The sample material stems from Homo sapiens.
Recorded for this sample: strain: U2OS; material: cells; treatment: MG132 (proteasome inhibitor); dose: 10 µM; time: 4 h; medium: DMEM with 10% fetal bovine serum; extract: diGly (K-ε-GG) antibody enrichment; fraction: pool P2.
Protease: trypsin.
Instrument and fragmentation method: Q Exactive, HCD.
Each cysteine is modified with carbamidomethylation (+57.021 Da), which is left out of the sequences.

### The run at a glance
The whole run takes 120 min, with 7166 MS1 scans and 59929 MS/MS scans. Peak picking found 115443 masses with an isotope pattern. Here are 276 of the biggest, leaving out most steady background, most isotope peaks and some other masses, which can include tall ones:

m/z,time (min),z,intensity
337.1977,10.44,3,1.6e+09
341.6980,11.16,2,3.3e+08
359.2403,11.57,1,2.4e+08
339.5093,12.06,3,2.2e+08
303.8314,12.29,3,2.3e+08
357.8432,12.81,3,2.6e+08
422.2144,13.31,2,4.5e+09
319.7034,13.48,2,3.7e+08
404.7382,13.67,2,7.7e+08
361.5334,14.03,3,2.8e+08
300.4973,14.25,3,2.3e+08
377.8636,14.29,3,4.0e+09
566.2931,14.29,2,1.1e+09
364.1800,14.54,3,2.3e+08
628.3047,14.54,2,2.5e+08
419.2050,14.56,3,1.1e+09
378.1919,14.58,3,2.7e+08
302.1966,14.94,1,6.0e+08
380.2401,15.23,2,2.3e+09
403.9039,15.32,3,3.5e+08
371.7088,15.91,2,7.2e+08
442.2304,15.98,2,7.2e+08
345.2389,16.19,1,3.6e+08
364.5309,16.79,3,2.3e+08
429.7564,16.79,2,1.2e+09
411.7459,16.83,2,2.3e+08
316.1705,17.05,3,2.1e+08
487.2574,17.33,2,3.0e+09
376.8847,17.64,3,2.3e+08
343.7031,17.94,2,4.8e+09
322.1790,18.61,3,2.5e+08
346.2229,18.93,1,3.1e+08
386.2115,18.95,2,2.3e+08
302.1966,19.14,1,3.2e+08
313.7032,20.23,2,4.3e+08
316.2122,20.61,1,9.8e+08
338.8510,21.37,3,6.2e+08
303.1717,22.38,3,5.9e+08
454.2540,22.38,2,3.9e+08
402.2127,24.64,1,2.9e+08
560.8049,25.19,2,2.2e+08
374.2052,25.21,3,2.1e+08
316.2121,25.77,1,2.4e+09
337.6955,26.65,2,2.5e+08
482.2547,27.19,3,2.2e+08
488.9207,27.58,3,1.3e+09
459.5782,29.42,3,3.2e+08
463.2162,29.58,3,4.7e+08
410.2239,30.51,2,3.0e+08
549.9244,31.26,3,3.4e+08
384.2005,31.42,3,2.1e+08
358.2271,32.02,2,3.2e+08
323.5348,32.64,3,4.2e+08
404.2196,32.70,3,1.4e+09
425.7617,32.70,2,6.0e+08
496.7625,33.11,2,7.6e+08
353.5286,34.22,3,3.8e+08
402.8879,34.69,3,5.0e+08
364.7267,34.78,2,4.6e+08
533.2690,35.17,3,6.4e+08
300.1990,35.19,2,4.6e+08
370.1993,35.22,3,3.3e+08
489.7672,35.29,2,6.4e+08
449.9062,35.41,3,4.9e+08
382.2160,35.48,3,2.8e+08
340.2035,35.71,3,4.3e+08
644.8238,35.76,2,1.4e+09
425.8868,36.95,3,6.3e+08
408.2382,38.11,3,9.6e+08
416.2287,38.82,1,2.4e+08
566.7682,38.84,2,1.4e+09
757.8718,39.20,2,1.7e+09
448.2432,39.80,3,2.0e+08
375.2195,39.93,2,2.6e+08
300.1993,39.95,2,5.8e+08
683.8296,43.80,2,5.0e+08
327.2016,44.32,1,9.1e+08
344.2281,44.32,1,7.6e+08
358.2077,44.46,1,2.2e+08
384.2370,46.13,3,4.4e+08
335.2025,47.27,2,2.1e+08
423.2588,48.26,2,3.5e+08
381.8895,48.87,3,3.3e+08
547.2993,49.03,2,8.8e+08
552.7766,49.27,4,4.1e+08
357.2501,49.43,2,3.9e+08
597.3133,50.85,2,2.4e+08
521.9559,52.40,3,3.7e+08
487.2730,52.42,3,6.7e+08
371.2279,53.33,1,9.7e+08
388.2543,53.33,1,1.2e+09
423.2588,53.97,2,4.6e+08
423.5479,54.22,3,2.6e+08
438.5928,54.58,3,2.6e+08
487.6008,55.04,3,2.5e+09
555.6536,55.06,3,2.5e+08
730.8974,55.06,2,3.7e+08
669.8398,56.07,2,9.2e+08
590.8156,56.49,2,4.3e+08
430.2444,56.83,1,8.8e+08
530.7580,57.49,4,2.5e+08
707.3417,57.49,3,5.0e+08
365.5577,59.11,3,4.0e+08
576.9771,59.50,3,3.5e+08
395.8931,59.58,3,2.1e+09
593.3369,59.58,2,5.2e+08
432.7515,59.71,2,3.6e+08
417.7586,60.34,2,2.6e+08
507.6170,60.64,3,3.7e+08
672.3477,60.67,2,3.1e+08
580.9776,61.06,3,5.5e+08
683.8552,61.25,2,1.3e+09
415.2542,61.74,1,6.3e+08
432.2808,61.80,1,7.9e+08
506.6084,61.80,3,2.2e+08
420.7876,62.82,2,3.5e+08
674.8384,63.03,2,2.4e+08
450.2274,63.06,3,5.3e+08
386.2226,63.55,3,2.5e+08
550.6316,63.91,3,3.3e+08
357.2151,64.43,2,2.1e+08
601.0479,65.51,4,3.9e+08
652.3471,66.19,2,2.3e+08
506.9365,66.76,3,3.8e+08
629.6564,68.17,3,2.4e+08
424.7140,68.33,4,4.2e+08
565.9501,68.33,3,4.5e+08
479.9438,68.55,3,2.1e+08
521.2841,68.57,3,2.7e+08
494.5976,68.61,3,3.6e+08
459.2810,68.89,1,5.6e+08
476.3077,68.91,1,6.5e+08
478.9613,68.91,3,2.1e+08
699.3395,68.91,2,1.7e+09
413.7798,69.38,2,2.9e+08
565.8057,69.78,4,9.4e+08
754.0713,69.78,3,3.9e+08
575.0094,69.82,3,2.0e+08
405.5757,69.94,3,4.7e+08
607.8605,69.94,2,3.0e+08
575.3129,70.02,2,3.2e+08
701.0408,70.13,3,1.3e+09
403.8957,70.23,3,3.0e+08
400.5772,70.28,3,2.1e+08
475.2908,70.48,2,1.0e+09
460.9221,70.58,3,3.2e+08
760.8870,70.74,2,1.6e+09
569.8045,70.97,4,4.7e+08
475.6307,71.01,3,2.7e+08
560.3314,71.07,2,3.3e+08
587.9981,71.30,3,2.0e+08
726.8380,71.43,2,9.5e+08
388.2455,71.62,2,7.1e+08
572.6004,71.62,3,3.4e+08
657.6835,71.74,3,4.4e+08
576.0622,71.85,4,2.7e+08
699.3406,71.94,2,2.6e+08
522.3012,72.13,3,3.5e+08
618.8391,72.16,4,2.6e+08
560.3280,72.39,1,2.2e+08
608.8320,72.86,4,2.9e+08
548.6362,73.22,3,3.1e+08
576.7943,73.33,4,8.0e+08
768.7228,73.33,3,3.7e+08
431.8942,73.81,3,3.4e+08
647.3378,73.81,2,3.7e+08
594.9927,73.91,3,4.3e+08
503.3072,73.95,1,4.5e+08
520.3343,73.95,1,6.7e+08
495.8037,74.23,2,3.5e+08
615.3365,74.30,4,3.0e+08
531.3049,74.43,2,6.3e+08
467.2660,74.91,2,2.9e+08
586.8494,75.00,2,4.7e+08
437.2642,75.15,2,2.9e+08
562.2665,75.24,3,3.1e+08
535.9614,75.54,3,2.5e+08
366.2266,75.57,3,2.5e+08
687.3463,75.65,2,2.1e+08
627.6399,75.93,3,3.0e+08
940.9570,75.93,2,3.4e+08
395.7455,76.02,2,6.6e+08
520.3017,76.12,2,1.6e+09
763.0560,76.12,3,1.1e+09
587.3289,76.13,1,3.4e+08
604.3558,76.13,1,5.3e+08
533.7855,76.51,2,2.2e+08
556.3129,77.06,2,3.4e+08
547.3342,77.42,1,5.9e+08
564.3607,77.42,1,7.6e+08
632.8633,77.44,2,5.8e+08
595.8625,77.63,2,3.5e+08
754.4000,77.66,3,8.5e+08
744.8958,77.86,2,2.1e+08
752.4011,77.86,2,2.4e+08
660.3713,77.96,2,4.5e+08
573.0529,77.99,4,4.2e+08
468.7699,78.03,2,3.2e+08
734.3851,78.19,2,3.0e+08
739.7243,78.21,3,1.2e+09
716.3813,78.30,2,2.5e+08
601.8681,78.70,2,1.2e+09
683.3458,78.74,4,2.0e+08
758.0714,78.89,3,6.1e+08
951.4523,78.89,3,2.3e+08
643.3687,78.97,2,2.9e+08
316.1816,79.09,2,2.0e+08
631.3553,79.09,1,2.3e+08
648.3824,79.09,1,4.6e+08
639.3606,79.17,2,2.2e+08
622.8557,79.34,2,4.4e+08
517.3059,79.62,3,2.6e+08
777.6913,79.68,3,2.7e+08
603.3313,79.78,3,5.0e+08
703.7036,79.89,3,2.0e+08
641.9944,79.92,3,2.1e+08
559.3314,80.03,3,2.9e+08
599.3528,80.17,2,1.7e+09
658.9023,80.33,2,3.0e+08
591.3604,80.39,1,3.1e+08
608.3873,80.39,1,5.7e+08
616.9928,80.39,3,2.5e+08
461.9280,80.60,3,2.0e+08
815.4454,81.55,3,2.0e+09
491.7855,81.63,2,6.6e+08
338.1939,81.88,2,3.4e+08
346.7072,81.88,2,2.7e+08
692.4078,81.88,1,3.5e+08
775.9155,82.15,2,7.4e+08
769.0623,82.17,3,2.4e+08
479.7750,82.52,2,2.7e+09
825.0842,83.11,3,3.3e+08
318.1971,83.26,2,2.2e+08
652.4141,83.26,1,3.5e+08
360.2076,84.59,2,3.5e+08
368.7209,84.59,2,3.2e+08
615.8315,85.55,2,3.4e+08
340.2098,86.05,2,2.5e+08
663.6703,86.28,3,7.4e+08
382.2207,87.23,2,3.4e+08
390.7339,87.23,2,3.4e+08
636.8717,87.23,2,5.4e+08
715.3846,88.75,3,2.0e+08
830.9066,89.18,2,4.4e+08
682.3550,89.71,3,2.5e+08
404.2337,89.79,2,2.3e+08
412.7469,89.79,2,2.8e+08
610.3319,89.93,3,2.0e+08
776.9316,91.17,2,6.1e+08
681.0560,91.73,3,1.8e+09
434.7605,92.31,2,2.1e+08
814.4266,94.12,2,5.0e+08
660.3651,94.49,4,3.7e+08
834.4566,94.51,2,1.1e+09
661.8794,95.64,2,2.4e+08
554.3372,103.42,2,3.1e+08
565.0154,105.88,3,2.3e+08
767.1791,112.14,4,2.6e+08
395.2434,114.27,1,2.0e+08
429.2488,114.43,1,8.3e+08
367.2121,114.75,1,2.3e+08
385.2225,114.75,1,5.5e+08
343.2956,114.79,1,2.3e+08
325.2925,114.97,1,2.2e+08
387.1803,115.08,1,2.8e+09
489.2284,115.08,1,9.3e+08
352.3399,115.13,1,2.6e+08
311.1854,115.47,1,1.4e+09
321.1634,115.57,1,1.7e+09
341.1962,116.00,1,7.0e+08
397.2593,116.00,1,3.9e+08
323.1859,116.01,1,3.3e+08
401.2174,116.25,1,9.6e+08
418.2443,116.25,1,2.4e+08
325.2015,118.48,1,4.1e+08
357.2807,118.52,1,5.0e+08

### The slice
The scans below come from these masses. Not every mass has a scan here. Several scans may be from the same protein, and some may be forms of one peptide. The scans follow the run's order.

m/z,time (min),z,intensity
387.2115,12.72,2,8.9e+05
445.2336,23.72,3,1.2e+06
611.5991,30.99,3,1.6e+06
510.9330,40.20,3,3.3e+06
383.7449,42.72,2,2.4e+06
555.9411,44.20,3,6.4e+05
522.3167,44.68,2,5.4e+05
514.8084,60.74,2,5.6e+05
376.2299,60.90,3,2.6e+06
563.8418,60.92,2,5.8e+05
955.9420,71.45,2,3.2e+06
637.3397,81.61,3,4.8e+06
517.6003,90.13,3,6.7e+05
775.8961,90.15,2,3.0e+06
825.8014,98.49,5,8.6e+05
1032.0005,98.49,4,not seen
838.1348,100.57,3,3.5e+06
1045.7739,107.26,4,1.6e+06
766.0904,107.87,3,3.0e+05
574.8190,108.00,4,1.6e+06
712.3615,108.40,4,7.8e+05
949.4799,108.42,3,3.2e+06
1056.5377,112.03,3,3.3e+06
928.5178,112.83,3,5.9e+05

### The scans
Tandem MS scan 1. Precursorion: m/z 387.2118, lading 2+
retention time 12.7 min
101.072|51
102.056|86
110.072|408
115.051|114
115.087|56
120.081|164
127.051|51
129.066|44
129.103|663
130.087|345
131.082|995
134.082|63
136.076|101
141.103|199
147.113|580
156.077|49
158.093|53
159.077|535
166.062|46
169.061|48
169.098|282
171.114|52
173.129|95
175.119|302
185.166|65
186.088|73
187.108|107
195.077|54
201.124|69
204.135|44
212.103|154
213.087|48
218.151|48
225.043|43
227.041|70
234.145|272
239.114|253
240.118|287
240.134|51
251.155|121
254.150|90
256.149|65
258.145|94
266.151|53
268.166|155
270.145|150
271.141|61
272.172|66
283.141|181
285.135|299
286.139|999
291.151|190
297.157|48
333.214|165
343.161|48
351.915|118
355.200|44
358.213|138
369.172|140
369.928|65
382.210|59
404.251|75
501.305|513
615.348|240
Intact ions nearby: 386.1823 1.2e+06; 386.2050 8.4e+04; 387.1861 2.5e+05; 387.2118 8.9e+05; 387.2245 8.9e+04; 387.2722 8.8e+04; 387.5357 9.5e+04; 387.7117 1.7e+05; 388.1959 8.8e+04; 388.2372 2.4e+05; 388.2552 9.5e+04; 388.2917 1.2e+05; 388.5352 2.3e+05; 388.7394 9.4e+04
Assigned peaks: 147.113 -> y1, 234.145 -> y2, 333.214 -> y3, 404.251 -> y4, 501.305 -> y5, 251.155 -> y5 2+, 615.348 -> y6, 159.077 -> b2, 129.103 -> y1-H2O, 130.087 -> y1-NH3, 131.082 -> a2, 240.134 -> int. AVS-H2O, 258.145 -> int. AVS, 268.166 -> int. PAV, 283.141 -> int. ANP, 355.200 -> int. PAVS, 382.210 -> int. NPAV
ID: SANPAVSK [99%]
Source protein: Golgin subfamily B member 1 (GOLGB1, Q14789)

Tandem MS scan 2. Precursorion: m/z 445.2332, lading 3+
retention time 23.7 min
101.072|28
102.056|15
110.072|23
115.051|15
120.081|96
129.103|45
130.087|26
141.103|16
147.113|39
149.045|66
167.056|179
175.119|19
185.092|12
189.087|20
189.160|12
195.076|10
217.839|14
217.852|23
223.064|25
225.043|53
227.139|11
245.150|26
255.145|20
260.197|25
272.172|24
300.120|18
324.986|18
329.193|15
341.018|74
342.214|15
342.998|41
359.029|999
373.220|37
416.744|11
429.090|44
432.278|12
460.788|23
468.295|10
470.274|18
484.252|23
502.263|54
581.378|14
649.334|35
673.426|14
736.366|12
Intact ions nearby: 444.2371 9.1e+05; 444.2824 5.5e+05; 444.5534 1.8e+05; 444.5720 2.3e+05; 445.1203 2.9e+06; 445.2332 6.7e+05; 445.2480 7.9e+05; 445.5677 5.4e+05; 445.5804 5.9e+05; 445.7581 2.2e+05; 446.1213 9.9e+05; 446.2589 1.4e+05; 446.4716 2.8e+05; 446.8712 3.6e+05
Assigned peaks: 175.119 -> y1, 272.172 -> y2, 373.220 -> y3, 502.263 -> y4, 649.334 -> y5, 736.366 -> y6, 342.214 -> b2, 470.274 -> b3, 255.145 -> y2-NH3, 484.252 -> y4-H2O, 101.072 -> imm(Q), 102.056 -> imm(E), 120.081 -> imm(F)
ID: K[GG]VQQSFETPR [99%]
Source protein: Caspase-4 (CASP4, P49662)

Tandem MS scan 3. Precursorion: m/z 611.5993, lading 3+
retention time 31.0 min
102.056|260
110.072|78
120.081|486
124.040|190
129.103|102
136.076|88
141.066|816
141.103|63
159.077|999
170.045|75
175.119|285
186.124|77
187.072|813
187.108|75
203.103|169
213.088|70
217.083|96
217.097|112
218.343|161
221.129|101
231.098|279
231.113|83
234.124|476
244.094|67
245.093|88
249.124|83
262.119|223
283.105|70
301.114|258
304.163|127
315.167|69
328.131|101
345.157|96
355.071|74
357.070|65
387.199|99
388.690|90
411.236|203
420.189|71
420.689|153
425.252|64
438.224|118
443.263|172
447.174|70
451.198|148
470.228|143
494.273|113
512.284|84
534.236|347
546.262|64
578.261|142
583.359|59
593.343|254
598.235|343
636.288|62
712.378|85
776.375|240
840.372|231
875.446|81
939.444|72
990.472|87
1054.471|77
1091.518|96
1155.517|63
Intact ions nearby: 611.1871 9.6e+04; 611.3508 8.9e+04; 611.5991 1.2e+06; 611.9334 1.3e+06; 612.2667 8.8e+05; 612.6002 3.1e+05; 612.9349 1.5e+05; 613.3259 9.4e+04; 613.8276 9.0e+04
Assigned peaks: 175.119 -> y1, 304.163 -> y2, 451.198 -> y3, 598.235 -> y4, 840.372 -> y5, 420.689 -> y5 2+, 939.444 -> y6, 470.228 -> y6 2+, 1054.471 -> y7, 1155.517 -> y8, 578.261 -> y8 2+, 187.072 -> b2, 301.114 -> b3, 387.199 -> y3-CH4SO, 217.097 -> y3-H2O 2+, 534.236 -> y4-CH4SO, 776.375 -> y5-CH4SO, 388.690 -> y5-CH4SO 2+, 875.446 -> y6-CH4SO, 438.224 -> y6-CH4SO 2+, 990.472 -> y7-CH4SO, 1091.518 -> y8-CH4SO, 546.262 -> y8-CH4SO 2+, 283.105 -> b3-H2O, 159.077 -> a2, 203.103 -> int. TE-CO, 213.088 -> int. TE-H2O, 217.083 -> int. TD, 221.129 -> int. FT-CO, 231.098 -> int. TE, 231.113 -> int. FT-H2O, 234.124 -> int. NF-CO, 244.094 -> int. EN, 249.124 -> int. FT, 262.119 -> int. NF, 447.174 -> int. TETD, 636.288 -> int. VK[GG]M[Oxidation]M[Oxidation], 102.056 -> imm(E), 120.081 -> imm(F)
ID: GENFTETDVK[GG]M[Oxidation]M[Oxidation]ER [99%]
Source protein: Major prion protein (PRNP, P04156)

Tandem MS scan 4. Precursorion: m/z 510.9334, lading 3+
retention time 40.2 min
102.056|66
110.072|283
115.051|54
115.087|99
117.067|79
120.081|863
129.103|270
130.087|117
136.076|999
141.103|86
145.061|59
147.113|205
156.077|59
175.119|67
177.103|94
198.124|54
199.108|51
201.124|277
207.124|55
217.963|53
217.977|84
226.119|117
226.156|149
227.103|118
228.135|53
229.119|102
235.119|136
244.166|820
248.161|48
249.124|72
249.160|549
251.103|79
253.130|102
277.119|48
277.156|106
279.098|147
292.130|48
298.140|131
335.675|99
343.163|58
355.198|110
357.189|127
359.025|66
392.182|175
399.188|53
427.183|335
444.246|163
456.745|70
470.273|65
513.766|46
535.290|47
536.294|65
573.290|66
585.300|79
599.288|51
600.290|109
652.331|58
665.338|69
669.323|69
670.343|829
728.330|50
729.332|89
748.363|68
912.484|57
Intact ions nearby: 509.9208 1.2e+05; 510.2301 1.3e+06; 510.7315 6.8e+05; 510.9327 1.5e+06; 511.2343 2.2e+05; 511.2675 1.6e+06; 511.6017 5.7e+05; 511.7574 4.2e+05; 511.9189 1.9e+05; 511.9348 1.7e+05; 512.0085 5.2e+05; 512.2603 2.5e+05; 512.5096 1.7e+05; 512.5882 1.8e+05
Assigned peaks: 147.113 -> y1, 244.166 -> y2, 444.246 -> y4, 573.290 -> y5, 670.343 -> y6, 335.675 -> y6 2+, 912.484 -> y7, 456.745 -> y7 2+, 513.766 -> y8 2+, 277.156 -> b2, 392.182 -> b3, 129.103 -> y1-H2O, 130.087 -> y1-NH3, 226.156 -> y2-H2O, 355.198 -> y3-H2O, 652.331 -> y6-H2O, 249.160 -> a2, 199.108 -> int. PE-CO, 201.124 -> int. DL-CO, 227.103 -> int. PE, 228.135 -> int. LN, 229.119 -> int. DL, 251.103 -> int. YD-CO, 279.098 -> int. YD, 298.140 -> int. PEA, 343.163 -> int. DLN, 357.189 -> int. NK[GG], 427.183 -> int. PEAE, 470.273 -> int. LNK[GG], 585.300 -> int. DLNK[GG], 102.056 -> imm(E), 136.076 -> imm(Y)
ID: IYDLNK[GG]PEAEPK [99%]
Source protein: Serine-threonine kinase receptor-associated protein (STRAP, Q9Y3F4)

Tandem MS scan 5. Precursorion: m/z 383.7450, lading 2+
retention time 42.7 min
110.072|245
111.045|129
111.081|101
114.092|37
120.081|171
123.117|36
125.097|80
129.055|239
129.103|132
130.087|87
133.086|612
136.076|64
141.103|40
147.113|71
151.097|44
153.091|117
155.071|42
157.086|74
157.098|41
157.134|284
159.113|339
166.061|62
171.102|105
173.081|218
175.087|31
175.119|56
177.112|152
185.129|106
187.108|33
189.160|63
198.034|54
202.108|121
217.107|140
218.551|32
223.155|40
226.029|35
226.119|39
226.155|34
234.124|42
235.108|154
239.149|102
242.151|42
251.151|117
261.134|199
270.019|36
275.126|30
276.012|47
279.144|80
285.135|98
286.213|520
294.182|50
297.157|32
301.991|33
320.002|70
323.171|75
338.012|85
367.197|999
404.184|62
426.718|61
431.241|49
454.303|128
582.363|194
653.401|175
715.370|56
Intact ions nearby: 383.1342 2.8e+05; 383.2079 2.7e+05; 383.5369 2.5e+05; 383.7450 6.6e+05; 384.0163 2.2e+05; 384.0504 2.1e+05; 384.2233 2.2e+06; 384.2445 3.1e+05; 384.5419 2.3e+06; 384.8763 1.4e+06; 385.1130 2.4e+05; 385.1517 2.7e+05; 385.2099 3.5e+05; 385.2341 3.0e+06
Assigned peaks: 147.113 -> y1, 454.303 -> y4, 582.363 -> y5, 653.401 -> y6, 185.129 -> b2, 129.103 -> y1-H2O, 130.087 -> y1-NH3, 226.155 -> y2-H2O, 157.134 -> a2
ID: LAQIPPK [90%]
Source protein: Protein PALS1 (PALS1, Q8N3R9)

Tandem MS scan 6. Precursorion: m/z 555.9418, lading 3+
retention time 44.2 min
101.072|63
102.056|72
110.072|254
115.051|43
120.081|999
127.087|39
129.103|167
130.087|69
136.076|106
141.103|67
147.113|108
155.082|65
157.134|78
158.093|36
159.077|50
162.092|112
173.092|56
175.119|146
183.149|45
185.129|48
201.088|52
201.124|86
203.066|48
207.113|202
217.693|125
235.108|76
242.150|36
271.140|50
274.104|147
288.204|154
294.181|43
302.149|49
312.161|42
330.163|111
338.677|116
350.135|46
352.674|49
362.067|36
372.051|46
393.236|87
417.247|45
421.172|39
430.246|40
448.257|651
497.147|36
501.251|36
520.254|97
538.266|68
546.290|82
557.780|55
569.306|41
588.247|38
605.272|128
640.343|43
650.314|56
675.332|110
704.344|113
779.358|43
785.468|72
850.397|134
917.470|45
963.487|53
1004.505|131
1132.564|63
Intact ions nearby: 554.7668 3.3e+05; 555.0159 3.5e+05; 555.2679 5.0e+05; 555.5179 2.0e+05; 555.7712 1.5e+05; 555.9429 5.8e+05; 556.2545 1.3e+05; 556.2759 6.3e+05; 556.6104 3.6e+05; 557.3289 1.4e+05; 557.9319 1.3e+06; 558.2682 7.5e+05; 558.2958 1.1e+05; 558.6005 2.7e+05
Assigned peaks: 175.119 -> y1, 288.204 -> y2, 417.247 -> y3, 546.290 -> y4, 675.332 -> y5, 917.470 -> y6, 1004.505 -> y7, 1132.564 -> y8, 235.108 -> b2, 350.135 -> b3, 421.172 -> b4, 158.093 -> y1-NH3, 557.780 -> y8-H2O 2+, 207.113 -> a2, 274.104 -> int. SDA, 101.072 -> imm(Q), 102.056 -> imm(E), 120.081 -> imm(F)
ID: FSDAIQSK[GG]EEEIR [99%]
Source protein: Golgin subfamily B member 1 (GOLGB1, Q14789)

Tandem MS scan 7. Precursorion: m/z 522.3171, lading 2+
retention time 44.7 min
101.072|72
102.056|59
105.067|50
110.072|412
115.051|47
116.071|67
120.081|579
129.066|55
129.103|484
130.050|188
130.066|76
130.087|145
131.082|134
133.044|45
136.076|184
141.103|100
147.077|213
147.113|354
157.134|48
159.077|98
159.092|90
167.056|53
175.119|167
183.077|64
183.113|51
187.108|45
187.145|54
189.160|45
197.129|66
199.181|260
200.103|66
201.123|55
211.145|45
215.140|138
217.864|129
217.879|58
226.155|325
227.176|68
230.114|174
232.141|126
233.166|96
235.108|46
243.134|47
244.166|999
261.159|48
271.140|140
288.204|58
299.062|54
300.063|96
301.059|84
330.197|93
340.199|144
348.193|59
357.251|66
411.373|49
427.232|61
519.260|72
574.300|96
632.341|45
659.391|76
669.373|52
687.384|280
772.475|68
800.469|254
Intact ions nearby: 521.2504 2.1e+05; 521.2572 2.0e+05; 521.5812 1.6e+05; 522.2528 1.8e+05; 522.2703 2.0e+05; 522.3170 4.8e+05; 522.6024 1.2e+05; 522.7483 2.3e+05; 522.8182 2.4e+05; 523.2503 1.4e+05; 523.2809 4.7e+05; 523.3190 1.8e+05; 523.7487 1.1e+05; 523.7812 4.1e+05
Assigned peaks: 147.113 -> y1, 244.166 -> y2, 357.251 -> y3, 211.145 -> b2, 687.384 -> b5, 800.469 -> b6, 129.103 -> y1-H2O, 130.087 -> y1-NH3, 226.155 -> y2-H2O, 669.373 -> b5-H2O, 659.391 -> a5, 772.475 -> a6, 348.193 -> int. YAL, 574.300 -> int. PK[GG]YA, 136.076 -> imm(Y)
ID: LPK[GG]YALPK [50%]
Source protein: VPS10 domain-containing receptor SorCS2 (SORCS2, Q96PQ0) (or a close relative), if the peptide is right

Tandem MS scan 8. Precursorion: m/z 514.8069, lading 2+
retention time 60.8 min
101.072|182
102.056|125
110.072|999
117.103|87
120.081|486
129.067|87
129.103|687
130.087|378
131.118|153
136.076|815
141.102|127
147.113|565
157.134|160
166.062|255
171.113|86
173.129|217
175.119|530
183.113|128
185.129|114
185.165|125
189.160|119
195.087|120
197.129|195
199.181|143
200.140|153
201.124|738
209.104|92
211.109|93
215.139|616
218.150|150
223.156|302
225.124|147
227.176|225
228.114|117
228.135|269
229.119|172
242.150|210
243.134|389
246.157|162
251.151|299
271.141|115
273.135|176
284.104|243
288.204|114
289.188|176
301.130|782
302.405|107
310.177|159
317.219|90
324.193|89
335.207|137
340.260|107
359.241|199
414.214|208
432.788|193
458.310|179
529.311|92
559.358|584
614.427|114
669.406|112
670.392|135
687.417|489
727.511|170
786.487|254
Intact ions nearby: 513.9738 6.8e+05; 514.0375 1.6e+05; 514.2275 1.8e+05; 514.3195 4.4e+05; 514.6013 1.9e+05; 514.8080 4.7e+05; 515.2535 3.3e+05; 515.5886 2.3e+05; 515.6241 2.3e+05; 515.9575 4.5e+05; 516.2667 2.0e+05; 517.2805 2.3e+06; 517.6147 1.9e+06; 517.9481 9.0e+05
Assigned peaks: 175.119 -> y1, 246.157 -> y2, 359.241 -> y3, 458.310 -> y4, 559.358 -> y5, 687.417 -> y6, 786.487 -> y7, 243.134 -> b2, 669.406 -> y6-H2O, 670.392 -> y6-NH3, 335.207 -> y6-H2O 2+, 225.124 -> b2-H2O, 324.193 -> b3-H2O, 102.056 -> a1, 215.139 -> a2, 101.072 -> imm(Q)
ID: ELVQTVLAR [90%]
Source protein: AP-1 complex subunit sigma-2 (AP1S2, P56377)

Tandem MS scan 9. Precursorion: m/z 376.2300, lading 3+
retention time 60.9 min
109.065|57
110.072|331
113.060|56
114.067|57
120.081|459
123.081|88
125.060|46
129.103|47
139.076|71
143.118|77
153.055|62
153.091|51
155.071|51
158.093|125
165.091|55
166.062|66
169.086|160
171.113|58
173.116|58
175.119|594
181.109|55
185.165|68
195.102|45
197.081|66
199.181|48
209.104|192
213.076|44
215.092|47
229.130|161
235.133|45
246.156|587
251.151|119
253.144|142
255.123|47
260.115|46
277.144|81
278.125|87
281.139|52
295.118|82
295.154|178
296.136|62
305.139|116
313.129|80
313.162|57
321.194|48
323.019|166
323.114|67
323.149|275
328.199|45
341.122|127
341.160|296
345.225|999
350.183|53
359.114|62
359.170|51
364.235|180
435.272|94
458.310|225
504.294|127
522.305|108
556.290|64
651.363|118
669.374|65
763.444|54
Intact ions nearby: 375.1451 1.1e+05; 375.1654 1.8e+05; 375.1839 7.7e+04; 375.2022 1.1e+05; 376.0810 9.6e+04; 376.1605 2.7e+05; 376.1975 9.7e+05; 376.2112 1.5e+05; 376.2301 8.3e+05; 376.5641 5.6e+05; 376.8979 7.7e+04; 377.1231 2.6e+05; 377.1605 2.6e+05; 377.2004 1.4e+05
Assigned peaks: 175.119 -> y1, 246.156 -> y2, 345.225 -> y3, 173.116 -> y3 2+, 458.310 -> y4, 763.444 -> y7, 364.235 -> b3, 435.272 -> b4, 522.305 -> b5, 669.374 -> b6, 158.093 -> y1-NH3, 229.130 -> y2-NH3, 328.199 -> y3-NH3, 504.294 -> b5-H2O, 651.363 -> b6-H2O, 199.181 -> a2, 143.118 -> int. VA-CO, 171.113 -> int. VA, 181.109 -> int. HA-CO, 209.104 -> int. HA, 251.151 -> int. IH, 278.125 -> int. HAS-H2O, 296.136 -> int. HAS, 110.072 -> imm(H), 120.081 -> imm(F)
ID: IIHASFLVAR [99%]
Source protein: Fidgetin (FIGN, Q5HY92)

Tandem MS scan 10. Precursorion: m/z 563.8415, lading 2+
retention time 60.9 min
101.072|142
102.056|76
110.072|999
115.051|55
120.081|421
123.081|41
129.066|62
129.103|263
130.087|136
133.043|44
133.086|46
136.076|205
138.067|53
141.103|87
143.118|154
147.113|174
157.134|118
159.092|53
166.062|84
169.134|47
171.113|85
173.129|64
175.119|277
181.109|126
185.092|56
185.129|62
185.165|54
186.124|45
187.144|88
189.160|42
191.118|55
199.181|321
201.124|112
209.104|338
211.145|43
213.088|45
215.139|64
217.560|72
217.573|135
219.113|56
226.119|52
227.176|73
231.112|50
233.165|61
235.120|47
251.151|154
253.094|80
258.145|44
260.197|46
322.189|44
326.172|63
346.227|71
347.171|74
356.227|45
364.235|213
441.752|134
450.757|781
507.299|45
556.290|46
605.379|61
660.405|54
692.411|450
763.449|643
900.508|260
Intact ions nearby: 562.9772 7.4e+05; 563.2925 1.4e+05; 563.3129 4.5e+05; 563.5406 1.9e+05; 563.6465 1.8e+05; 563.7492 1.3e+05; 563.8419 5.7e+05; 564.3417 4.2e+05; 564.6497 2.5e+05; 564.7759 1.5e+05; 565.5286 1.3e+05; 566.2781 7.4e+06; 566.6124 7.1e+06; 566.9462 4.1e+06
Same neutral mass as scan 9, at another charge and at about the same time. Recurring here: scan 9's b3, y1 and y7.
Assigned peaks: 175.119 -> y1, 605.379 -> y5, 692.411 -> y6, 763.449 -> y7, 900.508 -> y8, 450.757 -> y8 2+, 507.299 -> y9 2+, 227.176 -> b2, 364.235 -> b3, 441.752 -> y8-H2O 2+, 346.227 -> b3-H2O, 199.181 -> a2, 143.118 -> int. VA-CO, 171.113 -> int. VA, 181.109 -> int. HA-CO, 209.104 -> int. HA, 251.151 -> int. IH, 322.189 -> int. IHA, 110.072 -> imm(H), 120.081 -> imm(F)
ID: IIHASFLVAR [99%]
Source protein: Fidgetin (FIGN, Q5HY92)

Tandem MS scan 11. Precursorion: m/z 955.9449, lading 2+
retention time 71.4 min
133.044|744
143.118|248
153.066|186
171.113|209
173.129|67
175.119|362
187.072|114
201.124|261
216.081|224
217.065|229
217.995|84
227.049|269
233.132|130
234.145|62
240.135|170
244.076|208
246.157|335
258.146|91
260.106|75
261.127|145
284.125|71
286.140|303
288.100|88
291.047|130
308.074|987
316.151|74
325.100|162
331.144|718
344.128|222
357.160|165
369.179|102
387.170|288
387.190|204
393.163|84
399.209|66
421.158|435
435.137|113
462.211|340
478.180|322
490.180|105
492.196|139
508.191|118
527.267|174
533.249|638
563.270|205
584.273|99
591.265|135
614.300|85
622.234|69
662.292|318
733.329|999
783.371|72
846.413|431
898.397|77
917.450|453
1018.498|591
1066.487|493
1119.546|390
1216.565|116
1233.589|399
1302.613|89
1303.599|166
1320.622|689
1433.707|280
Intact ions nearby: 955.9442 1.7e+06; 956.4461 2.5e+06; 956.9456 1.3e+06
Assigned peaks: -
ID: unknown

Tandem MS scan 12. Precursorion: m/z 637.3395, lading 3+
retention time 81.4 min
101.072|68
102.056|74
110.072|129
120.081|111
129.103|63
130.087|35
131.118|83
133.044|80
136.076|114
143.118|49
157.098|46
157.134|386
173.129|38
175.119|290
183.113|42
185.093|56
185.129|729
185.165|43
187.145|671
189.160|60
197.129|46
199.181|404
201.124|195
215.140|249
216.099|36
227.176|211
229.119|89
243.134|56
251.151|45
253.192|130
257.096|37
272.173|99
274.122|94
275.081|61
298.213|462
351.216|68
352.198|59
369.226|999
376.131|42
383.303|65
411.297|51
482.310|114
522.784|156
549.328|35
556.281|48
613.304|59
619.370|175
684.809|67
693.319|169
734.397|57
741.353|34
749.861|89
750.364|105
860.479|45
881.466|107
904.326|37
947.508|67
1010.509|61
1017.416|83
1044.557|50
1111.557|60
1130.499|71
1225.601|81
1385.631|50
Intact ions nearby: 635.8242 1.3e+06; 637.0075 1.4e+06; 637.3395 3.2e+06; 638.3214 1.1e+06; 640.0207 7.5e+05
Assigned peaks: 175.119 -> y1, 272.173 -> y2, 369.226 -> y3, 482.310 -> y4, 619.370 -> y5, 734.397 -> y6, 881.466 -> y7, 1010.509 -> y8, 1111.557 -> y9, 556.281 -> y9 2+, 1225.601 -> y10, 613.304 -> y10 2+, 1385.631 -> y11, 693.319 -> y11 2+, 749.861 -> y12 2+, 185.129 -> b2, 298.213 -> b3, 411.297 -> b4, 351.216 -> y3-H2O, 352.198 -> y3-NH3, 684.809 -> y11-NH3 2+, 741.353 -> y12-NH3 2+, 157.134 -> a2, 383.303 -> a4, 199.181 -> int. LI-CO, 216.099 -> int. NT, 227.176 -> int. LI, 251.151 -> int. HL, 274.122 -> int. IC, 275.081 -> int. CN, 376.131 -> int. CNT, 102.056 -> imm(E), 110.072 -> imm(H), 120.081 -> imm(F), 133.044 -> imm(C(cam)), 750.364 -> y12 2+ isotope
ID: LALIICNTEFDHLPPR picked at isotope +1 [99%]
Source protein: Caspase-4 (CASP4, P49662)

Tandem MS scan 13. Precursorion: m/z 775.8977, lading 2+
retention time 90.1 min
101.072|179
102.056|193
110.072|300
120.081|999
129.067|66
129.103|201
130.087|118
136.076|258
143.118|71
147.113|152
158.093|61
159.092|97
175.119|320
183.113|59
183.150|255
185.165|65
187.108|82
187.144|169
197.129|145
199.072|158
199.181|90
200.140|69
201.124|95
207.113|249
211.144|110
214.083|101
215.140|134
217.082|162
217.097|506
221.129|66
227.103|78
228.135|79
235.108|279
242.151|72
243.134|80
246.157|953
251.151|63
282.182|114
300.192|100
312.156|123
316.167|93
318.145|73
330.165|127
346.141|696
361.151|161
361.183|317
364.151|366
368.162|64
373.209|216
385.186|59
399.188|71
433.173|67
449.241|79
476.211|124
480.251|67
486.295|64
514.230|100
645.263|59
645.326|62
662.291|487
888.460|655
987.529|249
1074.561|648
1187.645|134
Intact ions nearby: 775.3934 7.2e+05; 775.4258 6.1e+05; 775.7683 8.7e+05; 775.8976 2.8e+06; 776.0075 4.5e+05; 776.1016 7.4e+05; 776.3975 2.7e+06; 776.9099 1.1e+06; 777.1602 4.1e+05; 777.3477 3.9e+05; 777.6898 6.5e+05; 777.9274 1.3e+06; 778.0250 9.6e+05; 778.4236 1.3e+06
Assigned peaks: 175.119 -> y1, 246.157 -> y2, 361.183 -> y3, 476.211 -> y4, 662.291 -> y5, 888.460 -> y7, 987.529 -> y8, 1074.561 -> y9, 1187.645 -> y10, 235.108 -> b2, 364.151 -> b3, 158.093 -> y1-NH3, 645.263 -> y5-NH3, 217.097 -> b2-H2O, 346.141 -> b3-H2O, 645.326 -> b6-H2O, 207.113 -> a2, 183.113 -> int. IS-H2O, 187.108 -> int. SV, 199.072 -> int. SE-H2O, 201.124 -> int. IS, 215.140 -> int. EI-CO, 217.082 -> int. SE, 243.134 -> int. EI, 282.182 -> int. ISV-H2O, 300.192 -> int. ISV, 312.156 -> int. SEI-H2O, 330.165 -> int. SEI, 102.056 -> imm(E), 120.081 -> imm(F), 159.092 -> imm(W)
ID: FSEISVLIWDDAR [99%]
Source protein: WD repeat domain phosphoinositide-interacting protein 4 (WDR45, Q9Y484)

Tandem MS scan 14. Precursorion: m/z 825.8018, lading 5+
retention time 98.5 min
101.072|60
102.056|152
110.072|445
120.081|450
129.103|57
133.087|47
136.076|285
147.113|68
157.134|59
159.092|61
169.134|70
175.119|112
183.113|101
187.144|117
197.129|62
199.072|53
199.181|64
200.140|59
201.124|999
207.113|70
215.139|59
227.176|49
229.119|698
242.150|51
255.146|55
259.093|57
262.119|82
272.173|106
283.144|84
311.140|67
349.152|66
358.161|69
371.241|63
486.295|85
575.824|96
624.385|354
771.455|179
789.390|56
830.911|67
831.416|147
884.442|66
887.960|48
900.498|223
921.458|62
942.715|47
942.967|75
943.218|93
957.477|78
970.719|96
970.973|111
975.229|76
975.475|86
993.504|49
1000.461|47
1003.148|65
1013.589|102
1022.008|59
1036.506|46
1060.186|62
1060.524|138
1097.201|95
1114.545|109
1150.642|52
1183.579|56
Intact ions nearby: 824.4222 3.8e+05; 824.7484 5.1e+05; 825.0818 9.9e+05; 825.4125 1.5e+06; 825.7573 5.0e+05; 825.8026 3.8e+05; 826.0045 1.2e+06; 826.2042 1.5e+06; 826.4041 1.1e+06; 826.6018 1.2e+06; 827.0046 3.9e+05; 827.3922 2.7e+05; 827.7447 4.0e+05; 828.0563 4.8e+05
Assigned peaks: 175.119 -> y1, 272.173 -> y2, 371.241 -> y3, 624.385 -> y6, 771.455 -> y7, 900.498 -> y8, 1013.589 -> y9, 1150.642 -> y10, 575.824 -> y10 2+, 957.477 -> y16 2+, 1114.545 -> y18 2+, 1036.506 -> y25 3+, 1060.186 -> y26 3+, 229.119 -> b2, 358.161 -> b3, 255.146 -> y2-NH3, 201.124 -> a2, 169.134 -> int. VP-CO, 197.129 -> int. VP, 199.181 -> int. LL-CO, 227.176 -> int. LL, 242.150 -> int. LQ, 259.093 -> int. EE, 262.119 -> int. FN, 349.152 -> int. SFN, 101.072 -> imm(Q), 102.056 -> imm(E), 110.072 -> imm(H), 120.081 -> imm(F), 136.076 -> imm(Y), 159.092 -> imm(W), 1060.524 -> y26 3+ isotope
ID: VEESFNLQATHDLLYHWQDLEQYDHLEFPGVVPR [90%]
Source protein: Dol-P-Man:Man(7)GlcNAc(2)-PP-Dol alpha-1,6-mannosyltransferase (ALG12, Q9BV10)

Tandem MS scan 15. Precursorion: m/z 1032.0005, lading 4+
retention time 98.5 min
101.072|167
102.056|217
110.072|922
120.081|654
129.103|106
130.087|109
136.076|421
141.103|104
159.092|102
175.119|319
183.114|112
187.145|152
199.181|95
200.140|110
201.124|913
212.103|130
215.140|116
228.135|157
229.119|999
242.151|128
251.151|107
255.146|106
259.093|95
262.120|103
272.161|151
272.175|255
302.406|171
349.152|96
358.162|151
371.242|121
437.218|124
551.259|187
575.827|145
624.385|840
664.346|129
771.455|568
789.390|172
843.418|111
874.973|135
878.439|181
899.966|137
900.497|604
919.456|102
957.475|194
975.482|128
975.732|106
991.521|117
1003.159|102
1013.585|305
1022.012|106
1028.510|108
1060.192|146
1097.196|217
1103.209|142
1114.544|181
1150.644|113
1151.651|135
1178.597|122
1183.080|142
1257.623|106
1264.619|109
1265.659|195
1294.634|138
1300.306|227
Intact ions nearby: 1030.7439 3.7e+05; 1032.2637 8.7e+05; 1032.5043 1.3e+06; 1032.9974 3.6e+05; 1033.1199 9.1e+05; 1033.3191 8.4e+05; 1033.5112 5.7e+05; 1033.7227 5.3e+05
Same neutral mass as scan 14, in a different charge state and at about the same time. Shared peaks include that scan's y7, y8, y9, y10, y10 2+, y16 2+, y18 2+ and y26 3+.
Assigned peaks: 175.119 -> y1, 272.175 -> y2, 371.242 -> y3, 624.385 -> y6, 771.455 -> y7, 900.497 -> y8, 1013.585 -> y9, 1150.644 -> y10, 575.827 -> y10 2+, 1265.659 -> y11, 843.418 -> y14 2+, 899.966 -> y15 2+, 957.475 -> y16 2+, 1114.544 -> y18 2+, 1183.080 -> y19 2+, 1264.619 -> y20 2+, 1060.192 -> y26 3+, 1178.597 -> y29 3+, 229.119 -> b2, 358.162 -> b3, 255.146 -> y2-NH3, 201.124 -> a2, 200.140 -> int. NL-CO, 228.135 -> int. NL, 242.151 -> int. LQ, 251.151 -> int. HL, 259.093 -> int. EE, 262.120 -> int. FN, 349.152 -> int. SFN, 101.072 -> imm(Q), 102.056 -> imm(E), 110.072 -> imm(H), 120.081 -> imm(F), 136.076 -> imm(Y), 159.092 -> imm(W), 1151.651 -> y10 isotope
ID: VEESFNLQATHDLLYHWQDLEQYDHLEFPGVVPR [99%]
Source protein: Dol-P-Man:Man(7)GlcNAc(2)-PP-Dol alpha-1,6-mannosyltransferase (ALG12, Q9BV10)

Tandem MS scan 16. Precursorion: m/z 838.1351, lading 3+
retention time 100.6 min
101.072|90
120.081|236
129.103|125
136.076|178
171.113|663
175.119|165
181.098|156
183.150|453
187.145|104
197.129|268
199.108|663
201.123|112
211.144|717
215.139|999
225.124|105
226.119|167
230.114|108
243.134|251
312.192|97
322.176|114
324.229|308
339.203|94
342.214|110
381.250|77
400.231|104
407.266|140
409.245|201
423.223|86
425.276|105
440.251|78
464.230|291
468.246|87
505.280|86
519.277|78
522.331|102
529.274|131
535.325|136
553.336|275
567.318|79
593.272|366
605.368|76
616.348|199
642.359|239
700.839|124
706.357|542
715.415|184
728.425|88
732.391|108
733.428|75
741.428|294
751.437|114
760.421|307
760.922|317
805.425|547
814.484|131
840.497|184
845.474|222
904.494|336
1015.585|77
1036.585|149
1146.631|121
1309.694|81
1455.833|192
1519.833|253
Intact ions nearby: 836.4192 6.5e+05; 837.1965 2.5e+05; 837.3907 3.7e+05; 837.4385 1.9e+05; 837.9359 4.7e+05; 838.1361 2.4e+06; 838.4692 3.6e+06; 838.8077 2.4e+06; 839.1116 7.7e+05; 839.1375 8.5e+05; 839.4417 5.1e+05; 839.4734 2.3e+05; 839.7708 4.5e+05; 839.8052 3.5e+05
Assigned peaks: 175.119 -> y1, 464.230 -> y4, 593.272 -> y5, 706.357 -> y6, 805.425 -> y7, 904.494 -> y8, 1146.631 -> y9, 1309.694 -> y10, 1519.833 -> y12, 760.421 -> y12 2+, 1036.585 -> y17 2+, 243.134 -> b2, 400.231 -> y4-CH4SO, 529.274 -> y5-CH4SO, 642.359 -> y6-CH4SO, 741.428 -> y7-CH4SO, 840.497 -> y8-CH4SO, 1455.833 -> y12-CH4SO, 728.425 -> y12-CH4SO 2+, 225.124 -> b2-H2O, 322.176 -> b3-H2O, 423.223 -> b4-H2O, 215.139 -> a2, 312.192 -> a3, 324.229 -> int. PLI, 339.203 -> int. QPL, 409.245 -> int. LPTP, 425.276 -> int. TPLI, 440.251 -> int. ITQP, 505.280 -> int. YK[GG]V, 522.331 -> int. PTPLI, 553.336 -> int. PLITQ, 616.348 -> int. PLYK[GG], 715.415 -> int. PLYK[GG]V, 814.484 -> int. PLYK[GG]VV, 101.072 -> imm(Q), 136.076 -> imm(Y), 760.922 -> y12 2+ isotope
ID: ELPTPLITQPLYK[GG]VVLEAM[Oxidation]AR [99%]
Source protein: Rho GTPase-activating protein SYDE1 (SYDE1, Q6ZW31)

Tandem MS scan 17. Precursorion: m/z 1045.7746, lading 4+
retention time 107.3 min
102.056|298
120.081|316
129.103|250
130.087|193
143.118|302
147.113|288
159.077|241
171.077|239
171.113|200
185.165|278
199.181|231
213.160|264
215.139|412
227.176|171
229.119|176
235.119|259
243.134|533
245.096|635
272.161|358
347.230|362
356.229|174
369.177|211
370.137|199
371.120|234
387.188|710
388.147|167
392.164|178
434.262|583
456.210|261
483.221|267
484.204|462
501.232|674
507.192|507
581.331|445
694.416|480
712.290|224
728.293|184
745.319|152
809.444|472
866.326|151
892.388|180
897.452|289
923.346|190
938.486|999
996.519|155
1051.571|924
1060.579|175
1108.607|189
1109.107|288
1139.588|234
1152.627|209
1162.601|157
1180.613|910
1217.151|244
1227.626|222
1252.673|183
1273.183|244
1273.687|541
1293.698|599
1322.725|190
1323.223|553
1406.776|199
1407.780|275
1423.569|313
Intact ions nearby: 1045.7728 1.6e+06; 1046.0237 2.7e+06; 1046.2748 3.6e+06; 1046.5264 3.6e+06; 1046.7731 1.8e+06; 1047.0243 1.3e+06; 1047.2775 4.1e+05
Assigned peaks: 147.113 -> y1, 347.230 -> y3, 434.262 -> y4, 581.331 -> y5, 694.416 -> y6, 809.444 -> y7, 938.486 -> y8, 1051.571 -> y9, 1180.613 -> y10, 1293.698 -> y11, 1406.776 -> y12, 1108.607 -> y18 2+, 1273.183 -> y21 2+, 1322.725 -> y22 2+, 1407.780 -> y24 2+, 159.077 -> b2, 272.161 -> b3, 387.188 -> b4, 501.232 -> b5, 745.319 -> b7, 892.388 -> b8, 1423.569 -> b13, 129.103 -> y1-H2O, 130.087 -> y1-NH3, 1162.601 -> y10-H2O, 369.177 -> b4-H2O, 483.221 -> b5-H2O, 484.204 -> b5-NH3, 728.293 -> b7-NH3, 143.118 -> int. GI-CO, 171.113 -> int. GI, 185.165 -> int. IV-CO, 199.181 -> int. IL-CO, 213.160 -> int. IV, 215.139 -> int. LE-CO, 227.176 -> int. IL, 229.119 -> int. ID, 235.119 -> int. PH, 243.134 -> int. LE, 245.096 -> int. PM[Oxidation], 356.229 -> int. K[GG]I, 392.164 -> int. PM[Oxidation]F, 507.192 -> int. PM[Oxidation]FD, 102.056 -> imm(E), 120.081 -> imm(F), 1109.107 -> y18 2+ isotope, 1273.687 -> y21 2+ isotope, 1323.223 -> y22 2+ isotope
ID: TGIDNPM[Oxidation]FDTEEGIVLESPHYAVK[GG]ILEIEDLFSSLK [99%]
Source protein: Protein PALS1 (PALS1, Q8N3R9)

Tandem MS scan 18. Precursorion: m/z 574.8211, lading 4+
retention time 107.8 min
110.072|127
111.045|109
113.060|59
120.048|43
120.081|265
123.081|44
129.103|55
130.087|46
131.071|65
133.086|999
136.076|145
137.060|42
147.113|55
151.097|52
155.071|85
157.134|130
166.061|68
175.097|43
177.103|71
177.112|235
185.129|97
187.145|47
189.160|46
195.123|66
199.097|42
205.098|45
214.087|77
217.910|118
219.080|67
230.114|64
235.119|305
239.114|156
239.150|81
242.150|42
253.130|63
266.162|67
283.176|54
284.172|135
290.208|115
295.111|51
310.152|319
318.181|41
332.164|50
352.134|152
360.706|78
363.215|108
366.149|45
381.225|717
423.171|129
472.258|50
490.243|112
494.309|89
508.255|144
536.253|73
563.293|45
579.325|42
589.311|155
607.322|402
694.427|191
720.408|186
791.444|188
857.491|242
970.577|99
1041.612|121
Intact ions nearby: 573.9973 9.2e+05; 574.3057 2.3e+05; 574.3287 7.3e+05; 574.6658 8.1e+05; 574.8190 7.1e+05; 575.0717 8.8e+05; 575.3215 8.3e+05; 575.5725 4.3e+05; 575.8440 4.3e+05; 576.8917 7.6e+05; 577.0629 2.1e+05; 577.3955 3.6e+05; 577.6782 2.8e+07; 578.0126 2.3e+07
Assigned peaks: 147.113 -> y1, 284.172 -> y2, 381.225 -> y3, 494.309 -> y4, 694.427 -> y6, 857.491 -> y7, 970.577 -> y8, 1041.612 -> y9, 239.114 -> b2, 310.152 -> b3, 508.255 -> b5, 607.322 -> b6, 720.408 -> b7, 360.706 -> b7 2+, 791.444 -> b8, 129.103 -> y1-H2O, 130.087 -> y1-NH3, 266.162 -> y2-H2O, 363.215 -> y3-H2O, 490.243 -> b5-H2O, 589.311 -> b6-H2O, 579.325 -> a6, 157.134 -> int. LA-CO, 177.103 -> int. GF-CO, 185.129 -> int. LA, 205.098 -> int. GF, 219.080 -> int. M[Oxidation]A, 235.119 -> int. PH, 242.150 -> int. ALG, 295.111 -> int. FM[Oxidation], 318.181 -> int. LGF, 332.164 -> int. M[Oxidation]AL, 352.134 -> int. GFM[Oxidation], 366.149 -> int. FM[Oxidation]A, 423.171 -> int. GFM[Oxidation]A, 110.072 -> imm(H), 120.081 -> imm(F), 136.076 -> imm(Y)
ID: THAPTVLALGFM[Oxidation]ALYSLLPHK [99%]
Source protein: Dol-P-Man:Man(7)GlcNAc(2)-PP-Dol alpha-1,6-mannosyltransferase (ALG12, Q9BV10)

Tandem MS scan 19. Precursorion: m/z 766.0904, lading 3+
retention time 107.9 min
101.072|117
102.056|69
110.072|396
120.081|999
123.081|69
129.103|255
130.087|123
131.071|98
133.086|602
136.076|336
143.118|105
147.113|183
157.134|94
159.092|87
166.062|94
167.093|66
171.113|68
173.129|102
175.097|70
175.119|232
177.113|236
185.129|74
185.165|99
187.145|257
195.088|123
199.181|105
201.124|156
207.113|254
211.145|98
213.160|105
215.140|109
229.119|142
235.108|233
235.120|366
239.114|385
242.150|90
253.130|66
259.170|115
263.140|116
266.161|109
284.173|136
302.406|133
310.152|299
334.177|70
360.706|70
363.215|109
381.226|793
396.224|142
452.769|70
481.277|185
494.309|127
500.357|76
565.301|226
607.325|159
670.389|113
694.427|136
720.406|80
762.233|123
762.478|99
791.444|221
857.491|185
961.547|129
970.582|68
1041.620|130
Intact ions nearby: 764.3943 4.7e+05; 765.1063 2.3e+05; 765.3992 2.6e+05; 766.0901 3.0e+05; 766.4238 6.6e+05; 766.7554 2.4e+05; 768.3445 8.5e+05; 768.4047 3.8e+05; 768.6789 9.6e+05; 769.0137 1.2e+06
The same neutral mass as scan 18, in a different charge state and at about the same time. The peaks in common include scan 18's y1, y2, y3, y4, y6, y7, y8 and y9.
Assigned peaks: 147.113 -> y1, 284.173 -> y2, 381.226 -> y3, 494.309 -> y4, 694.427 -> y6, 857.491 -> y7, 970.582 -> y8, 1041.620 -> y9, 239.114 -> b2, 310.152 -> b3, 607.325 -> b6, 720.406 -> b7, 360.706 -> b7 2+, 791.444 -> b8, 396.224 -> b8 2+, 452.769 -> b9 2+, 961.547 -> b10, 481.277 -> b10 2+, 129.103 -> y1-H2O, 130.087 -> y1-NH3, 266.161 -> y2-H2O, 363.215 -> y3-H2O, 143.118 -> int. LG-CO, 157.134 -> int. LA-CO, 171.113 -> int. LG, 173.129 -> int. TV-CO, 185.129 -> int. LA, 185.165 -> int. VL-CO, 201.124 -> int. TV, 211.145 -> int. LP, 213.160 -> int. VL, 235.120 -> int. PH, 242.150 -> int. ALG, 110.072 -> imm(H), 120.081 -> imm(F), 136.076 -> imm(Y)
ID: THAPTVLALGFM[Oxidation]ALYSLLPHK [99%]
Source protein: Dol-P-Man:Man(7)GlcNAc(2)-PP-Dol alpha-1,6-mannosyltransferase (ALG12, Q9BV10)

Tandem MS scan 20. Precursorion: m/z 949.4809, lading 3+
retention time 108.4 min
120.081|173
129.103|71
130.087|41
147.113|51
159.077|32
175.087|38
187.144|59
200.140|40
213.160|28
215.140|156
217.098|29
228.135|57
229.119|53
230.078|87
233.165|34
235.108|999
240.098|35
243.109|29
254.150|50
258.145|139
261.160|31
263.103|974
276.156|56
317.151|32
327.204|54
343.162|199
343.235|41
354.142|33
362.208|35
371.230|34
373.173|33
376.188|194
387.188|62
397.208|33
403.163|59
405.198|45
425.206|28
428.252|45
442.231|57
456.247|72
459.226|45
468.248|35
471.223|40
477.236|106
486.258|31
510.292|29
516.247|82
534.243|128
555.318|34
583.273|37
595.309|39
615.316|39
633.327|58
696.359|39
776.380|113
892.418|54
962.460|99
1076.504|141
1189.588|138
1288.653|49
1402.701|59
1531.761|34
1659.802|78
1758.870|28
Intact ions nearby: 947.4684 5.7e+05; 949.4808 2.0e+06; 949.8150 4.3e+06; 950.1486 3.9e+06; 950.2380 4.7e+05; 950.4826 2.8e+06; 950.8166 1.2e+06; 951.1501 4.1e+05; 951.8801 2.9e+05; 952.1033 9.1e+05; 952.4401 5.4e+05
Assigned peaks: 147.113 -> y1, 276.156 -> y2, 405.198 -> y3, 534.243 -> y4, 776.380 -> y5, 962.460 -> y6, 1076.504 -> y7, 1189.588 -> y8, 1288.653 -> y9, 1402.701 -> y10, 1659.802 -> y12, 1758.870 -> y13, 263.103 -> b2, 376.188 -> b3, 477.236 -> b4, 633.327 -> b6, 129.103 -> y1-H2O, 130.087 -> y1-NH3, 258.145 -> y2-H2O, 387.188 -> y3-H2O, 459.226 -> b4-H2O, 516.247 -> b5-H2O, 615.316 -> b6-H2O, 235.108 -> a2, 159.077 -> int. TG, 187.144 -> int. LT-CO, 200.140 -> int. NL-CO, 213.160 -> int. VL, 215.140 -> int. LT, 228.135 -> int. NL, 229.119 -> int. LD, 230.078 -> int. DN, 233.165 -> int. FL-CO, 243.109 -> int. QN, 261.160 -> int. FL, 327.204 -> int. NLV, 343.162 -> int. LDN, 362.208 -> int. FLT, 371.230 -> int. LTGV, 442.231 -> int. VLDN, 456.247 -> int. LDNL, 471.223 -> int. VEQN, 120.081 -> imm(F)
ID: DFLTGVLDNLVEQNVLNWK[GG]EEEK [99%]
Source protein: Caspase-4 (CASP4, P49662)

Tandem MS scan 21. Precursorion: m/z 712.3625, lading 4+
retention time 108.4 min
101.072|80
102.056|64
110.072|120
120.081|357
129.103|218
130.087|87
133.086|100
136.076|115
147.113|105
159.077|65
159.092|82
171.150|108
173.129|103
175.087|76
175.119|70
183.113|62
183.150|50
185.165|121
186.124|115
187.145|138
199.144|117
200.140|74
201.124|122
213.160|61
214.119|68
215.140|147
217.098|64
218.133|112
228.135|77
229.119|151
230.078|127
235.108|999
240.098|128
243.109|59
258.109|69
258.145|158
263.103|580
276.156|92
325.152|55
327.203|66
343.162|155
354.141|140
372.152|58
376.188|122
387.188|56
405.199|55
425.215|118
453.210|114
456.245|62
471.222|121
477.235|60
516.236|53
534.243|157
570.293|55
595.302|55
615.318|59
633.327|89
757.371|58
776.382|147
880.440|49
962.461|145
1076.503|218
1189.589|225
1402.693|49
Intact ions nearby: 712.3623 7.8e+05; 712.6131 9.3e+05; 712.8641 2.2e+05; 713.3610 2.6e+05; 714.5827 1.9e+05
The same neutral mass as scan 20, in a different charge state and at about the same time. Shared peaks include scan 20's y2, y3, y4, y5, y6, y7, y8 and y10.
Assigned peaks: 147.113 -> y1, 276.156 -> y2, 405.199 -> y3, 534.243 -> y4, 776.382 -> y5, 962.461 -> y6, 1076.503 -> y7, 1189.589 -> y8, 595.302 -> y8 2+, 1402.693 -> y10, 263.103 -> b2, 376.188 -> b3, 477.235 -> b4, 633.327 -> b6, 129.103 -> y1-H2O, 130.087 -> y1-NH3, 258.145 -> y2-H2O, 387.188 -> y3-H2O, 757.371 -> y11-NH3 2+, 615.318 -> b6-H2O, 235.108 -> a2, 159.077 -> int. TG, 185.165 -> int. VL-CO, 186.124 -> int. NV-CO, 187.145 -> int. LT-CO, 200.140 -> int. NL-CO, 201.124 -> int. LD-CO, 213.160 -> int. VL, 214.119 -> int. NV, 215.140 -> int. LT, 228.135 -> int. NL, 229.119 -> int. LD, 230.078 -> int. DN, 240.098 -> int. EQ-H2O, 243.109 -> int. QN, 258.109 -> int. EQ, 327.203 -> int. NLV, 343.162 -> int. LDN, 354.141 -> int. EQN-H2O, 372.152 -> int. EQN, 456.245 -> int. LDNL, 471.222 -> int. VEQN, 101.072 -> imm(Q), 102.056 -> imm(E), 120.081 -> imm(F), 159.092 -> imm(W)
ID: DFLTGVLDNLVEQNVLNWK[GG]EEEK [99%]
Source protein: Caspase-4 (CASP4, P49662)

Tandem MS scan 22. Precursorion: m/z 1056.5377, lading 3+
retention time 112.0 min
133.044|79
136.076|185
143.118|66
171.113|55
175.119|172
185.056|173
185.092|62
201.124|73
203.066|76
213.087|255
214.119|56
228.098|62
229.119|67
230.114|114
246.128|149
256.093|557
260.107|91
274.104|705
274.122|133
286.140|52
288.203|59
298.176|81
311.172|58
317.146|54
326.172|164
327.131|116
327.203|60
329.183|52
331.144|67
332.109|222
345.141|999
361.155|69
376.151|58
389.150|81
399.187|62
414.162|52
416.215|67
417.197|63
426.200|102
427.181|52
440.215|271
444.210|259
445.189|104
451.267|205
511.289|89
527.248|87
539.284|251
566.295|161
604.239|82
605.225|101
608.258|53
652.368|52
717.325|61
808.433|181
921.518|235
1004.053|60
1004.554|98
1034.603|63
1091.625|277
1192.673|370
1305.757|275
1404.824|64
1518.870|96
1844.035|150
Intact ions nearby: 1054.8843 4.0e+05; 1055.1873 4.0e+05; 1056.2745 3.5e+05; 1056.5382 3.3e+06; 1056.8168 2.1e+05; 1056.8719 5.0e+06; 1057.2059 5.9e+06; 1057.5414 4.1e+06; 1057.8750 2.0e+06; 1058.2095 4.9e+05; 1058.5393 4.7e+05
Assigned peaks: 175.119 -> y1, 288.203 -> y2, 451.267 -> y3, 566.295 -> y4, 808.433 -> y5, 921.518 -> y6, 1034.603 -> y7, 1091.625 -> y8, 1192.673 -> y9, 1305.757 -> y10, 1404.824 -> y11, 1518.870 -> y12, 1844.035 -> y15, 1004.053 -> y16 2+, 203.066 -> b2, 274.104 -> b3, 345.141 -> b4, 444.210 -> b5, 604.239 -> b6, 717.325 -> b7, 185.056 -> b2-H2O, 256.093 -> b3-H2O, 327.131 -> b4-H2O, 426.200 -> b5-H2O, 317.146 -> a4, 416.215 -> a5, 143.118 -> int. AV-CO, 171.113 -> int. AV, 185.092 -> int. PD-CO, 201.124 -> int. LS, 213.087 -> int. PD, 214.119 -> int. NV, 229.119 -> int. DL, 230.114 -> int. SAA, 246.128 -> int. CL-CO, 260.107 -> int. VC, 274.122 -> int. CL, 326.172 -> int. PDI, 327.203 -> int. INV, 329.183 -> int. SAAV, 331.144 -> int. AVC, 332.109 -> int. SED, 361.155 -> int. CLS, 376.151 -> int. YPD, 440.215 -> int. PDIN, 539.284 -> int. PDINV, 652.368 -> int. PDINVI, 133.044 -> imm(C(cam)), 136.076 -> imm(Y), 1004.554 -> y16 2+ isotope
ID: DSAAVCLSEDLYPDINVITGILK[GG]DYLR [99%]
Source protein: Rho GTPase-activating protein SYDE1 (SYDE1, Q6ZW31)

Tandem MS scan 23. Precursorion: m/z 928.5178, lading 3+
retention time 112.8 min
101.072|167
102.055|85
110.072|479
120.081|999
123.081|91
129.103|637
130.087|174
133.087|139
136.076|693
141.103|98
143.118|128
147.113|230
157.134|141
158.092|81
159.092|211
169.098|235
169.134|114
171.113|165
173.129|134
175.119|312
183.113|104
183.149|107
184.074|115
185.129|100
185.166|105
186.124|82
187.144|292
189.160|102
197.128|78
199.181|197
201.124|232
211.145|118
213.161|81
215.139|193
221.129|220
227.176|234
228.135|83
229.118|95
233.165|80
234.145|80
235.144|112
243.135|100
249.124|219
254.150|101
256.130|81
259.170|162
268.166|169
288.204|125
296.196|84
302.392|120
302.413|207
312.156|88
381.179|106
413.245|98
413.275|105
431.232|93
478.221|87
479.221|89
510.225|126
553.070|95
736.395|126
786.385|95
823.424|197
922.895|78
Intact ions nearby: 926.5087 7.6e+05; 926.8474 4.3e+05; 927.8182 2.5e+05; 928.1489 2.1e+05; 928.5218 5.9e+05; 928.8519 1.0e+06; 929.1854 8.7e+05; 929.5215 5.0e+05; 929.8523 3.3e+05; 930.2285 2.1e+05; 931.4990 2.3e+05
Assigned peaks: 147.113 -> y1, 234.145 -> y2, 381.179 -> y3, 510.225 -> y4, 312.156 -> y5 2+, 736.395 -> y6, 823.424 -> y7, 249.124 -> b2, 129.103 -> y1-H2O, 130.087 -> y1-NH3, 221.129 -> a2, 254.150 -> int. GPV, 256.130 -> int. SPA, 268.166 -> int. LGP, 296.196 -> int. PVV, 413.275 -> int. VLSL, 431.232 -> int. PAVY, 102.055 -> imm(E), 120.081 -> imm(F), 136.076 -> imm(Y)
ID: TFLGPVVIAVFSSPAVYVLSLLEM[Oxidation]SK [75%]
Source protein: Dol-P-Man:Man(7)GlcNAc(2)-PP-Dol alpha-1,6-mannosyltransferase (ALG12, Q9BV10), if the peptide is right

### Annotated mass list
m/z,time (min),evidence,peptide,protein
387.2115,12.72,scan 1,SANPAVSK,GOLGB1
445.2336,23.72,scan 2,K[GG]VQQSFETPR,CASP4
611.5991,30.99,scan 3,GENFTETDVK[GG]M[Oxidation]M[Oxidation]ER,PRNP
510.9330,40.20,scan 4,IYDLNK[GG]PEAEPK,STRAP
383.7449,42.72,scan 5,LAQIPPK,PALS1
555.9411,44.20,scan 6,FSDAIQSK[GG]EEEIR,GOLGB1
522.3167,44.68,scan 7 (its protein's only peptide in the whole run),LPK[GG]YALPK (only a guess),"SORCS2 (or a close relative), if the peptide is right (rests on one peptide)"
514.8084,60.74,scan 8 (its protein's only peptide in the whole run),ELVQTVLAR,AP1S2 (rests on one peptide)
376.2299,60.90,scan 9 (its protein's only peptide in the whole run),IIHASFLVAR,FIGN (rests on one peptide)
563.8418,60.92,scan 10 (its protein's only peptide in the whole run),IIHASFLVAR,FIGN (rests on one peptide)
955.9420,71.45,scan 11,not assigned,-
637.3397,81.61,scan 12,LALIICNTEFDHLPPR picked at isotope +1,CASP4
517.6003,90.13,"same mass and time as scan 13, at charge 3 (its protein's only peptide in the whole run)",FSEISVLIWDDAR,WDR45 (rests on one peptide)
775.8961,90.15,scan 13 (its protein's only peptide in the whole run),FSEISVLIWDDAR,WDR45 (rests on one peptide)
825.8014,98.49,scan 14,VEESFNLQATHDLLYHWQDLEQYDHLEFPGVVPR,ALG12
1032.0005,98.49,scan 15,VEESFNLQATHDLLYHWQDLEQYDHLEFPGVVPR,ALG12
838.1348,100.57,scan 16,ELPTPLITQPLYK[GG]VVLEAM[Oxidation]AR,SYDE1
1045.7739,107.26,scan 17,TGIDNPM[Oxidation]FDTEEGIVLESPHYAVK[GG]ILEIEDLFSSLK,PALS1
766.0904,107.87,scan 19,THAPTVLALGFM[Oxidation]ALYSLLPHK,ALG12
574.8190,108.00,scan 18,THAPTVLALGFM[Oxidation]ALYSLLPHK,ALG12
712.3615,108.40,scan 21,DFLTGVLDNLVEQNVLNWK[GG]EEEK,CASP4
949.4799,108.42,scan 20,DFLTGVLDNLVEQNVLNWK[GG]EEEK,CASP4
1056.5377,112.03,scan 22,DSAAVCLSEDLYPDINVITGILK[GG]DYLR,SYDE1
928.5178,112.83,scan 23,TFLGPVVIAVFSSPAVYVLSLLEM[Oxidation]SK (uncertain),"ALG12, if the peptide is right"

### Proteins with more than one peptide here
- Scans 1 and 6: 2 peptides of Golgin subfamily B member 1 (GOLGB1, Q14789). These scans cover residues 1820-1827 and 2215-2227 of its 3259 residues.
- Scans 2, 12, 20 and 21: 3 peptides of Caspase-4 (CASP4, P49662). These scans cover residues 20-42, 137-152 and 345-354 of its 377 residues.
- Scans 5 and 17: 2 peptides of Protein PALS1 (PALS1, Q8N3R9). These scans cover residues 90-132 of its 675 residues.
- Scans 14, 15, 18 and 19: 2 peptides of Dol-P-Man:Man(7)GlcNAc(2)-PP-Dol alpha-1,6-mannosyltransferase (ALG12, Q9BV10). These scans cover residues 33-66 and 288-308 of its 488 residues. Scan 23 may belong here too.
- Scans 16 and 22: 2 peptides of Rho GTPase-activating protein SYDE1 (SYDE1, Q6ZW31). These scans cover residues 454-501 of its 735 residues.